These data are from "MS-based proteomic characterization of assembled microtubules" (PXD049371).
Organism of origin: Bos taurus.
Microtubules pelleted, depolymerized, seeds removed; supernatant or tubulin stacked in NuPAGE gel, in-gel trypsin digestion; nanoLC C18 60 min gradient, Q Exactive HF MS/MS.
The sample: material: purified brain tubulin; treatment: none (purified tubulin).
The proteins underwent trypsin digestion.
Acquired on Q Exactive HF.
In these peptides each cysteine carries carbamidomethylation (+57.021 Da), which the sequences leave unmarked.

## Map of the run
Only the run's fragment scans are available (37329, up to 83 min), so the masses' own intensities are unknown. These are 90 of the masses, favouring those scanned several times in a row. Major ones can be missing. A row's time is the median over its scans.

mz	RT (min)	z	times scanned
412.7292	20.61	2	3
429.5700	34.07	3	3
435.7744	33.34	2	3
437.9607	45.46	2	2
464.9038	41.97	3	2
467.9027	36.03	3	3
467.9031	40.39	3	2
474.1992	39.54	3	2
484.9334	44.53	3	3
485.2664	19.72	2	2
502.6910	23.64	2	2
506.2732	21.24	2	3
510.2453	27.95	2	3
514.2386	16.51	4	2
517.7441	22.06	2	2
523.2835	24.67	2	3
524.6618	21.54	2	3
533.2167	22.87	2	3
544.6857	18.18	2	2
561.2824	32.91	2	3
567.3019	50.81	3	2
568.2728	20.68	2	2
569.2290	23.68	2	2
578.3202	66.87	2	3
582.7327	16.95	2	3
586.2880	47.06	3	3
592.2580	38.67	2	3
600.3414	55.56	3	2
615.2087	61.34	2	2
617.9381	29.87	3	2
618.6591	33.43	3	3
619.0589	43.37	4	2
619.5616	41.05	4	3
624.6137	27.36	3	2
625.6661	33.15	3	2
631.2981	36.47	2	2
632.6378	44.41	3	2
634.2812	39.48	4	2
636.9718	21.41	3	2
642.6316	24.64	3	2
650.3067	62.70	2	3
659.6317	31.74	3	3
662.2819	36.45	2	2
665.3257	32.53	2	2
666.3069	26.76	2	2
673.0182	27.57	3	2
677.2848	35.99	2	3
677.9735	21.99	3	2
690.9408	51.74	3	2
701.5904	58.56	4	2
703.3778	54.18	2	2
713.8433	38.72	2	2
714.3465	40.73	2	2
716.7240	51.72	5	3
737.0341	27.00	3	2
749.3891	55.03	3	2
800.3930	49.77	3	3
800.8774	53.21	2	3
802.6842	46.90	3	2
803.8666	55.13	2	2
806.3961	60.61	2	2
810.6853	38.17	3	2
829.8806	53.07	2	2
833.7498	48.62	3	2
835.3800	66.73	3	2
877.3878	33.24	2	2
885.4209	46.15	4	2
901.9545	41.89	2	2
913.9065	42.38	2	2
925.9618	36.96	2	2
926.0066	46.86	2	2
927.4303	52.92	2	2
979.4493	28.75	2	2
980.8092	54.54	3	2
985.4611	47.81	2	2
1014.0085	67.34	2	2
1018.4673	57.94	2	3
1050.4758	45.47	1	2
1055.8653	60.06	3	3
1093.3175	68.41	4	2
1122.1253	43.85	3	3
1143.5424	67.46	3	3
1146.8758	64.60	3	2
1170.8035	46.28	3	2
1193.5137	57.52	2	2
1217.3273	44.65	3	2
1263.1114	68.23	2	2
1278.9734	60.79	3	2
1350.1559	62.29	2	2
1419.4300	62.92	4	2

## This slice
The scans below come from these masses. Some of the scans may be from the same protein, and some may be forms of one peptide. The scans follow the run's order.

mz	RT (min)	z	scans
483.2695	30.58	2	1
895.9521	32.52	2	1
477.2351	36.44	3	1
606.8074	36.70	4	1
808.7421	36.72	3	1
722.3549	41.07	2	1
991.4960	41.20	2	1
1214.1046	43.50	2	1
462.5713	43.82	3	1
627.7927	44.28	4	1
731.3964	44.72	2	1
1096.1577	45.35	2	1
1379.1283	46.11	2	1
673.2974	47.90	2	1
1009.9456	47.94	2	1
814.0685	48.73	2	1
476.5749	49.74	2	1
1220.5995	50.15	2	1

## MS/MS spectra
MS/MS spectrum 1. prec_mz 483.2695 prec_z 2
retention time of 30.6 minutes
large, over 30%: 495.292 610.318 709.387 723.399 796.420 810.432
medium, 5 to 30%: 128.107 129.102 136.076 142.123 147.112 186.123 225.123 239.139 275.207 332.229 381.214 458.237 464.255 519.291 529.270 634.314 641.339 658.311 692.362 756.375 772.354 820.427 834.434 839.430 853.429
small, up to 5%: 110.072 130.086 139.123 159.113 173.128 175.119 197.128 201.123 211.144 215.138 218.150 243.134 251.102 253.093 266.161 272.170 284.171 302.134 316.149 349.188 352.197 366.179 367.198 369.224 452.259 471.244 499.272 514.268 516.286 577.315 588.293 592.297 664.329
Peptide call: [+42.0106]-LSLDYGKK, probability 85%
Protein: Tubulin alpha-8 chain (TUBA8, Q2HJB8)
Identified fragments:
128.11	a1
129.10	y1-H2O
130.09	y1-NH3
136.08	Imm-Y
147.11	y1
173.13	int(SL-CO)
186.12	int(GK)
201.12	int(SL)
215.14	a2
225.12	b2-H2O
243.13	b2
275.21	y2
316.15	int(SLD)
332.23	y3
349.19	int(YGK)
471.24	b4
495.29	y4
610.32	y5
634.31	b5
723.40	y6
810.43	y7

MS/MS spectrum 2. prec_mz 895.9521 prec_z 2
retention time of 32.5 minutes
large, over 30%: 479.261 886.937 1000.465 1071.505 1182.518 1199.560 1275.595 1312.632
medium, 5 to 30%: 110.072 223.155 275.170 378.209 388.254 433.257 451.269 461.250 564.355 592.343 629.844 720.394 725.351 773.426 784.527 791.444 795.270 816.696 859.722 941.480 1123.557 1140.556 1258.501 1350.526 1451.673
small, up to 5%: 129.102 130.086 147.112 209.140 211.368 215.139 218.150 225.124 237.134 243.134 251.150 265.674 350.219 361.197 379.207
Peptide call: none found

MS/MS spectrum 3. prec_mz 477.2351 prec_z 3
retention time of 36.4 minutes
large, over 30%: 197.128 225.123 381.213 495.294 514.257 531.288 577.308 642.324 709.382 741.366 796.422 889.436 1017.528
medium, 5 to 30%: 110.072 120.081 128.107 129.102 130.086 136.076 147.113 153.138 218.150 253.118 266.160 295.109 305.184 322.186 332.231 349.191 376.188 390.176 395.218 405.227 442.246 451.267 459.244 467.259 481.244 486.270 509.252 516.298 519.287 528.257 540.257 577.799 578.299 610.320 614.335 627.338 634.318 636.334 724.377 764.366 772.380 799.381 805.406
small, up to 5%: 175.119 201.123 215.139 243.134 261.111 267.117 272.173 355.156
Peptide call: RIS[+27.9949]EQFTAM[+15.9949]FR, probability 20%; or [+27.9949]-RISEQFTAM[+15.9949]FR, probability 15%
Localization is not certain.
Protein: Tubulin beta-2B chain (TUBB2B, Q6B856) (or a close relative), if the peptide is right
Identified fragments, taking the likeliest candidate:
120.08	Imm-F
175.12	y1
322.19	y2
405.23	y3-CH4SO
481.24	b8^2+
486.27	a4
514.26	b4
540.26	y4
577.31	y5-CH4SO
642.32	b5
724.38	y6-CH4SO

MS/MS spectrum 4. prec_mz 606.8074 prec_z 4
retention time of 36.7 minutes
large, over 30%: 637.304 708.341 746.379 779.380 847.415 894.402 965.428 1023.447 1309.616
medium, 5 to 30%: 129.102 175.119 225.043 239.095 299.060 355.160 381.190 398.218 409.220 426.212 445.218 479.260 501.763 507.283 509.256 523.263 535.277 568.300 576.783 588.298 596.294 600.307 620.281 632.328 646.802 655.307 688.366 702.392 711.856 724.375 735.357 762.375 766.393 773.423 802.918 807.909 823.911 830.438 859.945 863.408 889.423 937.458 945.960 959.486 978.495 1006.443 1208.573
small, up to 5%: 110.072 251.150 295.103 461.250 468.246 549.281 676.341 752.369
Peptide call: HLFHPEQLITGKEDAANNYAR, probability 99%
Protein: Tubulin alpha-8 chain (TUBA8, Q2HJB8)
Identified fragments:
110.07	Imm-H
175.12	y1
251.15	b2
355.16	int(PEQ)
381.19	b6^2+
398.22	b3
409.22	y3
445.22	b7^2+
468.25	int(PEQL)
501.76	b8^2+
507.28	a4
523.26	y4
535.28	b4
549.28	b14^3+
600.31	b10-NH3^2+
620.28	y5-NH3
632.33	b5
637.30	y5
646.80	y12-NH3^2+
655.31	y12^2+
676.34	y18^3+
708.34	y6
711.86	y13^2+
779.38	y7
823.91	y15-NH3^2+
889.42	b7
894.40	y8
1023.45	y9
1208.57	y11
1309.62	y12

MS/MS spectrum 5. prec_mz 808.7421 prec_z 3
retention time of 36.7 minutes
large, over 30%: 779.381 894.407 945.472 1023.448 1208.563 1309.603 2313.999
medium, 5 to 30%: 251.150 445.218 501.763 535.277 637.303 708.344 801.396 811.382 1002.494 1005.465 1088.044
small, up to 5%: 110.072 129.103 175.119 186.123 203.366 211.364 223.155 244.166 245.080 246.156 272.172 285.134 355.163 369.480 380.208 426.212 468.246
The same neutral mass as scan 4, at another charge and at about the same time. Recurring here: scan 4's y1, y5, y6, y7, y8, y9, y11 and y12.
Peptide call: HLFHPEQLITGKEDAANNYAR, probability 99%
Protein: Tubulin alpha-8 chain (TUBA8, Q2HJB8)
Identified fragments:
110.07	Imm-H
175.12	y1
186.12	int(GK)
223.16	a2
246.16	y2
251.15	b2
285.13	int(FH)
355.16	int(PEQ)
380.21	b3-H2O
445.22	b7^2+
468.25	int(PEQL)
501.76	b8^2+
535.28	b4
637.30	y5
708.34	y6
779.38	y7
894.41	y8
945.47	y17^2+
1023.45	y9
1208.56	y11
1309.60	y12

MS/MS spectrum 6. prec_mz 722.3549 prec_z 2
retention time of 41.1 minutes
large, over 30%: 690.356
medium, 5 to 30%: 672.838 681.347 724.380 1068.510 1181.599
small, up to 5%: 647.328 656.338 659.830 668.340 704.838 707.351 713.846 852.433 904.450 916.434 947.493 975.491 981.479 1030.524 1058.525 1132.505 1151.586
Peptide call: [+42.0106]-RISEQFTAM[+15.9949]FR, probability 35%
Protein: Tubulin beta-2B chain (TUBB2B, Q6B856) (or a close relative), if the peptide is right
Identified fragments:
656.34	b5
690.36	precursor-CH4SO^2+
713.85	precursor-NH3^2+
724.38	y6-CH4SO
852.43	y7-CH4SO
904.45	b7
916.43	y7
947.49	a8
975.49	b8
981.48	y8-CH4SO
1058.53	b9-CH4SO
1068.51	y9-CH4SO
1132.51	y9
1181.60	y10-CH4SO

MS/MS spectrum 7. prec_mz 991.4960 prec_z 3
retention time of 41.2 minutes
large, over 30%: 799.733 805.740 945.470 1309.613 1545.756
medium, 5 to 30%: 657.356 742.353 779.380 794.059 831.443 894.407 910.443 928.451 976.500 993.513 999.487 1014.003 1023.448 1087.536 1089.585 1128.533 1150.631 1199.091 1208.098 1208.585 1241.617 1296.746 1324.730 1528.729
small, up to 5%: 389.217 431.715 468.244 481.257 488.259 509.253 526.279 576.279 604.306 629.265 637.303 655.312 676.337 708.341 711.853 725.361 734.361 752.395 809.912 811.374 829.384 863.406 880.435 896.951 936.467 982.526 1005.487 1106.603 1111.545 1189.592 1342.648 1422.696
Against scan 5, this peptide measures about 548.26 Da heavier. The peaks in common include scan 5's y5, y6, y7, y8, y9, y12 and y17^2+.
Peptide call: AGTYRHLFHPEQLITGKEDAANNYAR, probability 99%
Protein: Tubulin alpha-8 chain (TUBA8, Q2HJB8)
Identified fragments:
468.24	int(PEQL)
576.28	y10^2+
637.30	y5
655.31	y12^2+
708.34	y6
711.85	y13^2+
779.38	y7
894.41	y8
896.95	y16^2+
936.47	y17-H2O^2+
945.47	y17^2+
1005.49	y18-NH3^2+
1014.00	y18^2+
1023.45	y9
1087.54	y19^2+
1309.61	y12
1422.70	y13

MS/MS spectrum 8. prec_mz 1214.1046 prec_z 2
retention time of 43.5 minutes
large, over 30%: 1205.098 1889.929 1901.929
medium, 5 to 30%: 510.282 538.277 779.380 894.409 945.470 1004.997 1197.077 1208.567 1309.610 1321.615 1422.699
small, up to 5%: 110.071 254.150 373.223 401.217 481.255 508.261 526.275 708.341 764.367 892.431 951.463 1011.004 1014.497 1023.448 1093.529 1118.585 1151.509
Peptide call: HLFHPEQLITGKEDAANNYAR picked at isotope +3, probability 90%
Protein: Tubulin alpha-8 chain (TUBA8, Q2HJB8)
Identified fragments:
110.07	Imm-H
708.34	y6
779.38	y7
894.41	y8
945.47	y17^2+
1005.00	y18-H2O^2+
1023.45	y9
1208.57	y11
1309.61	y12
1422.70	y13
1889.93	y17
1901.93	b17

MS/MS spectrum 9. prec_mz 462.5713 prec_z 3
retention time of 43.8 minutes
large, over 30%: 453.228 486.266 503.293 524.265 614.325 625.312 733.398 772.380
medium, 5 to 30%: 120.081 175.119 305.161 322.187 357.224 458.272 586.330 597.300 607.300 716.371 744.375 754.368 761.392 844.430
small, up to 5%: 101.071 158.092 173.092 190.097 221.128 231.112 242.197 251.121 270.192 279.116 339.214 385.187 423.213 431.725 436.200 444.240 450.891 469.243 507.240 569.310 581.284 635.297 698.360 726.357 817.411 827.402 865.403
Peptide call: RISEQFTAMFR, probability 99%
Protein: Tubulin beta-2B chain (TUBB2B, Q6B856) (or a close relative)
Identified fragments:
101.07	Imm-Q
120.08	Imm-F
158.09	y1-NH3
173.09	int(TA)
175.12	y1
242.20	a2
251.12	int(MF-CO)
270.19	b2
279.12	int(MF)
305.16	y2-NH3
322.19	y2
339.21	b3-H2O
357.22	b3
423.21	b7-NH3^2+
431.73	b7^2+
436.20	y3-NH3
453.23	y3
458.27	a4
469.24	b4-NH3
486.27	b4
507.24	y4-NH3
524.27	y4
586.33	a5
597.30	b5-NH3
607.30	y5-H2O
614.33	b5
625.31	y5
733.40	a6
754.37	y6-H2O
761.39	b6
772.38	y6
844.43	b7-H2O

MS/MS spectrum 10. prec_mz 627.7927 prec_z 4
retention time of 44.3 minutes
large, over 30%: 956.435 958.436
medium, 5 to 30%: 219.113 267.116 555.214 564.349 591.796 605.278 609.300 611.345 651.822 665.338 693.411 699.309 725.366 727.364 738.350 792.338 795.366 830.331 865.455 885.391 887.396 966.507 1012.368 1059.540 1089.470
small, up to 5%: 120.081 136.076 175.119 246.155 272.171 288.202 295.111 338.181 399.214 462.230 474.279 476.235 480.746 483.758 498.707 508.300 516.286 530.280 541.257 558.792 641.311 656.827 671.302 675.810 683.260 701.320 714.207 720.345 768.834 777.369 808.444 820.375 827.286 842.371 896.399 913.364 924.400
Peptide call: IHDDDSFTTFFSETGN[+0.9840]GKHVPR, probability 98%
Protein: Tubulin alpha-8 chain (TUBA8, Q2HJB8)
Identified fragments:
120.08	Imm-F
175.12	y1
272.17	y2
338.18	a3
483.76	y9^2+
508.30	y4
591.80	y11^2+
609.30	y16^3+
656.83	y12-NH3^2+
665.34	y12^2+
683.26	b6
693.41	y6
808.44	y7
830.33	b7
865.46	y8
913.36	b8-H2O
966.51	y9

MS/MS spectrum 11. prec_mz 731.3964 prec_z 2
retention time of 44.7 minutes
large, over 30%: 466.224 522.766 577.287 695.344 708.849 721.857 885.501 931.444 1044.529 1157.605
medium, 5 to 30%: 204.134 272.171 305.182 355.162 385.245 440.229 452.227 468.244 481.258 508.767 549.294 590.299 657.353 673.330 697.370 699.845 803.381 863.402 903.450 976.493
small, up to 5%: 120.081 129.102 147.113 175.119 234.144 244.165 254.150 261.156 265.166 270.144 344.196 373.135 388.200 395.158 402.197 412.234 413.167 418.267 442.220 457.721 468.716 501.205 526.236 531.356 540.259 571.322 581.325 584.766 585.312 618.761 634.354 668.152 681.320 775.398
Peptide call: [+42.0106]-HLFHPEQLITGK, probability 80%
Protein: Tubulin alpha-8 chain (TUBA8, Q2HJB8), if the peptide is right
Identified fragments:
120.08	Imm-F
129.10	y1-H2O
147.11	y1
204.13	y2
265.17	a2
305.18	y3
355.16	int(PEQ)
385.25	int(LITG)
402.20	b6^2+
412.23	a3
418.27	y4
440.23	b3
466.22	b7^2+
468.24	int(PEQL)
522.77	b8^2+
531.36	y5
549.29	a4
577.29	b4
581.33	int(PEQLI)
585.31	y10^2+
803.38	b6
885.50	y8
903.45	a7
931.44	b7
1044.53	b8
1157.61	b9

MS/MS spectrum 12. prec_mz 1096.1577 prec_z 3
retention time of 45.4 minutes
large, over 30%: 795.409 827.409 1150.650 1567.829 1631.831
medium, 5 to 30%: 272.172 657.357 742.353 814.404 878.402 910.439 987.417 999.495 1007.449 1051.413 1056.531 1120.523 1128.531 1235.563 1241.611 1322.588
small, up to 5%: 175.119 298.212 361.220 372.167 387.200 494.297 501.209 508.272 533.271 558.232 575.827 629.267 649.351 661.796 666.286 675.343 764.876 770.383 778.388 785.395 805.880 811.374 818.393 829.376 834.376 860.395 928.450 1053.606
Peptide call: AYHEQLSVAEITSSCFEPN[+0.9840]SQMVKCDPR picked at isotope +2, probability 85%
Protein: Tubulin alpha-8 chain (TUBA8, Q2HJB8)
Identified fragments:
175.12	y1
272.17	y2
372.17	b3
387.20	y3
501.21	b4
629.27	b5
742.35	b6
811.37	b7-H2O
829.38	b7
910.44	b8-H2O
928.45	b8
999.50	b9
1120.52	y9
1128.53	b10
1235.56	y10
1241.61	b11

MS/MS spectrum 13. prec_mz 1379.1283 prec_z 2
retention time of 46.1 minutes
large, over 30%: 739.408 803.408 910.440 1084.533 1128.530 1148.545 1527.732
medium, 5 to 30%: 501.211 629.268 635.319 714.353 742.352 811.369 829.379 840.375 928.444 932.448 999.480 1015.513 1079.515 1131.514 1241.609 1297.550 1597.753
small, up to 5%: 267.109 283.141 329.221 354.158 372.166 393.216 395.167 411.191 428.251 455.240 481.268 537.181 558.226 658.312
Peptide call: AYHEQLSVAEITSSCFEPNSQMVK picked at isotope +2, probability 90%
Protein: Tubulin alpha-8 chain (TUBA8, Q2HJB8)
Identified fragments:
267.11	int(HE)
354.16	b3-H2O
372.17	b3
395.17	int(HEQ)
428.25	int(QLSV)
501.21	b4
558.23	int(YHEQ)
629.27	b5
714.35	a6
742.35	b6
803.41	y7
811.37	b7-H2O
829.38	b7
910.44	b8-H2O
928.44	b8
932.45	y8
999.48	b9
1079.52	y9
1128.53	b10
1241.61	b11

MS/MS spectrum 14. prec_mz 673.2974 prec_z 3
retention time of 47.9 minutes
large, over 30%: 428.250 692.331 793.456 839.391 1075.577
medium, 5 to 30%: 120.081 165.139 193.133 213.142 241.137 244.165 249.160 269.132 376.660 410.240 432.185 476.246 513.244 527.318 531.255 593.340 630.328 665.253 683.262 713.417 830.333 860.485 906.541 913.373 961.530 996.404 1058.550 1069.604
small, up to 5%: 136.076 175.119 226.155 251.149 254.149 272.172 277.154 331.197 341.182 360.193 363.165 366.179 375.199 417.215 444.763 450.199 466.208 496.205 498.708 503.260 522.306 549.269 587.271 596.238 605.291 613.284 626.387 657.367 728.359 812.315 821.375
Relative to scan 10, the neutral mass is about 490.27 Da lighter. The peaks in common include that scan's b6 and b7. Shifted by that mass: that scan's y9 to 476.25 (y5 here).
Peptide call: IHDDDSFTTFFSETGNGK, probability 99%
Protein: Tubulin alpha-8 chain (TUBA8, Q2HJB8)
Identified fragments:
120.08	Imm-F
251.15	b2
366.18	b3
375.20	y4
476.25	y5
587.27	y6-H2O
596.24	b5
605.29	y6
665.25	b6-H2O
683.26	b6
692.33	y7
812.32	b7-H2O
821.38	y8-H2O
830.33	b7
839.39	y8
913.37	b8-H2O

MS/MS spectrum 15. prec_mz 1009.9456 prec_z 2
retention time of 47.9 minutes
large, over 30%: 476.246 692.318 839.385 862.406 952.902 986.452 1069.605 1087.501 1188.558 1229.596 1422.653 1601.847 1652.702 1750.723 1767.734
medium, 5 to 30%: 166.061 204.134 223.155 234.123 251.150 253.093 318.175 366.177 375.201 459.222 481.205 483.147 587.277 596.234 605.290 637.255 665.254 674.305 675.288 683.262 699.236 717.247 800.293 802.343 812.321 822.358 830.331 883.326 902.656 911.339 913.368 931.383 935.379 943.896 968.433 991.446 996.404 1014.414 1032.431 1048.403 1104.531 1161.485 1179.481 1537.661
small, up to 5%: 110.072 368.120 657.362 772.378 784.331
Peptide call: IHDDDSFTTFFSETGNGK picked at isotope +1, probability 99%
Protein: Tubulin alpha-8 chain (TUBA8, Q2HJB8)
Identified fragments:
110.07	Imm-H
204.13	y2
223.16	a2
251.15	b2
253.09	int(HD)
318.18	y3
366.18	b3
368.12	int(HDD)
375.20	y4
459.22	y5-NH3
476.25	y5
481.21	b4
483.15	int(HDDD)
587.28	y6-H2O
596.23	b5
605.29	y6
665.25	b6-H2O
674.31	y7-H2O
675.29	y7-NH3
683.26	b6
692.32	y7
812.32	b7-H2O
822.36	b14^2+
830.33	b7
839.39	y8
913.37	b8-H2O
931.38	b8
943.90	y17-H2O^2+
952.90	y17^2+
968.43	y9-H2O
986.45	y9
1014.41	b9-H2O
1032.43	b9
1087.50	y10
1161.49	b10-H2O
1179.48	b10
1188.56	y11
1422.65	y13
1537.66	y14
1652.70	y15
1750.72	y16-NH3
1767.73	y16

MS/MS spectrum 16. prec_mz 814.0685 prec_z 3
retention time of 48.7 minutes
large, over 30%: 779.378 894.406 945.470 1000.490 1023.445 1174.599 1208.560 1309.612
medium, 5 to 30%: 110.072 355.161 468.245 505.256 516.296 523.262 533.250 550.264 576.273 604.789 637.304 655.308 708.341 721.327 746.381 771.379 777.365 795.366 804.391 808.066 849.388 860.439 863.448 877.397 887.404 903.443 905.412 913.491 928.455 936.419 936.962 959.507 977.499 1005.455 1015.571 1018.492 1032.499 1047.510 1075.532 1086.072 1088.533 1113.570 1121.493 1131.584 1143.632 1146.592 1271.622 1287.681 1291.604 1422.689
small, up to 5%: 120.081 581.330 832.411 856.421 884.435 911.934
Peptide call: HLFH[+15.9949]PEQLITGKEDAANNYAR, probability 40%; or H[+15.9949]LFHPEQLITGKEDAANNYAR, probability 30%
Localization is not certain.
Protein: Tubulin alpha-8 chain (TUBA8, Q2HJB8), if the peptide is right
Identified fragments, taking the likeliest candidate:
110.07	Imm-H
120.08	Imm-F
355.16	int(PEQ)
468.25	int(PEQL)
523.26	y4
576.27	y10^2+
581.33	int(PEQLI)
604.79	y11^2+
637.30	y5
655.31	y12^2+
708.34	y6
777.37	b6
779.38	y7
808.07	precursor-H2O^3+
832.41	y15^2+
887.40	b7-H2O
894.41	y8
905.41	b7
936.96	y17-NH3^2+
945.47	y17^2+
1000.49	b8-H2O
1023.45	y9
1113.57	b9-H2O
1131.58	b9
1208.56	y11
1291.60	y12-H2O
1309.61	y12
1422.69	y13

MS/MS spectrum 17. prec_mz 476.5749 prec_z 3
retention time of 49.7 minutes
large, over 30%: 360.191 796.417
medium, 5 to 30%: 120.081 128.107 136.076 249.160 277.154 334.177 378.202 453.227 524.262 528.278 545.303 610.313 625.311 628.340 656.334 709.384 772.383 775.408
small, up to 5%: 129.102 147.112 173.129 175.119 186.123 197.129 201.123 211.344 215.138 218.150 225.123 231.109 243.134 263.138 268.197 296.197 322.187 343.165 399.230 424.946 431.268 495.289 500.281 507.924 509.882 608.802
Against scan 9, this peptide measures about 42.01 Da heavier. The peaks in common include scan 9's y1, y2, y3, y4, y5 and y6. Moved by the same mass: scan 9's b3 to 399.23, b4 to 528.28, b5 to 656.33.
Peptide call: [+42.0106]-RISEQFTAMFR, probability 85%
Protein: Tubulin beta-2B chain (TUBB2B, Q6B856) (or a close relative)
Identified fragments:
120.08	Imm-F
175.12	y1
322.19	y2
399.23	b3
453.23	y3
500.28	a4
524.26	y4
528.28	b4
625.31	y5
628.34	a5
656.33	b5
772.38	y6

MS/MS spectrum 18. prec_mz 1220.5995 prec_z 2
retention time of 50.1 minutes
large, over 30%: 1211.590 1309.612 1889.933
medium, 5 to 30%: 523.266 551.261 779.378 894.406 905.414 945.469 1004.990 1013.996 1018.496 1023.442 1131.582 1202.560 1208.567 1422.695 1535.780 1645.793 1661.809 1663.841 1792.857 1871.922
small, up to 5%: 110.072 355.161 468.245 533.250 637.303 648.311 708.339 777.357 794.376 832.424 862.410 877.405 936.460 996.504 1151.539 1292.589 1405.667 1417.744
Compared with scan 5, the neutral mass is about 15.98 Da heavier. Recurring here: scan 5's y5, y6, y7, y8, y9, y11, y12 and y17^2+.
Peptide call: H[+15.9949]LFHPEQLITGKEDAANNYAR, probability 65%; or HLFH[+15.9949]PEQLITGKEDAANNYAR, probability 5%
Localization is not certain.
Protein: Tubulin alpha-8 chain (TUBA8, Q2HJB8), if the peptide is right
Identified fragments, taking the likeliest candidate:
110.07	Imm-H
355.16	int(PEQ)
468.25	int(PEQL)
523.27	y4
637.30	y5
708.34	y6
777.36	b6
779.38	y7
832.42	y15^2+
894.41	y8
905.41	b7
936.46	y17-H2O^2+
945.47	y17^2+
1004.99	y18-H2O^2+
1014.00	y18^2+
1018.50	b8
1023.44	y9
1131.58	b9
1151.54	y10
1208.57	y11
1211.59	precursor-H2O^2+
1292.59	y12-NH3
1309.61	y12
1405.67	y13-NH3
1417.74	b12
1422.70	y13
1535.78	y14
1661.81	b14
1663.84	y15
1792.86	y16
1871.92	y17-H2O
1889.93	y17

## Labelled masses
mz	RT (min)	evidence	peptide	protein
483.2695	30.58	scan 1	[+42.0106]-LSLDYGKK	TUBA8
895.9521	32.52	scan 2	unlabelled	-
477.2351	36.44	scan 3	RIS[+27.9949]EQFTAM[+15.9949]FR (only a guess)	TUBB2B (or a close relative), if the peptide is right
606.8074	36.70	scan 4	HLFHPEQLITGKEDAANNYAR	TUBA8
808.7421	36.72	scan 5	HLFHPEQLITGKEDAANNYAR	TUBA8
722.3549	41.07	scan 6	[+42.0106]-RISEQFTAM[+15.9949]FR (only a guess)	TUBB2B (or a close relative), if the peptide is right
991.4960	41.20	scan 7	AGTYRHLFHPEQLITGKEDAANNYAR	TUBA8
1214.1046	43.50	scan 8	HLFHPEQLITGKEDAANNYAR picked at isotope +3	TUBA8
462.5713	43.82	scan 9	RISEQFTAMFR	TUBB2B (or a close relative)
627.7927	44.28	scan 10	IHDDDSFTTFFSETGN[+0.9840]GKHVPR	TUBA8
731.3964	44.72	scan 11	[+42.0106]-HLFHPEQLITGK (uncertain)	TUBA8, if the peptide is right
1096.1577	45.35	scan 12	AYHEQLSVAEITSSCFEPN[+0.9840]SQMVKCDPR picked at isotope +2	TUBA8
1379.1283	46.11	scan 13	AYHEQLSVAEITSSCFEPNSQMVK picked at isotope +2	TUBA8
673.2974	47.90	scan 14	IHDDDSFTTFFSETGNGK	TUBA8
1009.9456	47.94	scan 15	IHDDDSFTTFFSETGNGK picked at isotope +1	TUBA8
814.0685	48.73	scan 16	HLFH[+15.9949]PEQLITGKEDAANNYAR (only a guess)	TUBA8, if the peptide is right
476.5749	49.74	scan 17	[+42.0106]-RISEQFTAMFR	TUBB2B (or a close relative)
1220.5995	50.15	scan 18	H[+15.9949]LFHPEQLITGKEDAANNYAR (uncertain)	TUBA8, if the peptide is right

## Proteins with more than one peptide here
- Scans 1, 4, 5, 7, 8, 10, 12, 13, 14 and 15: 7 peptides of Tubulin alpha-8 chain (TUBA8, Q2HJB8). These scans cover residues 43-64, 80-105, 157-164 and 281-308 of its 449 residues. Scans 11, 16 and 18 may belong here too.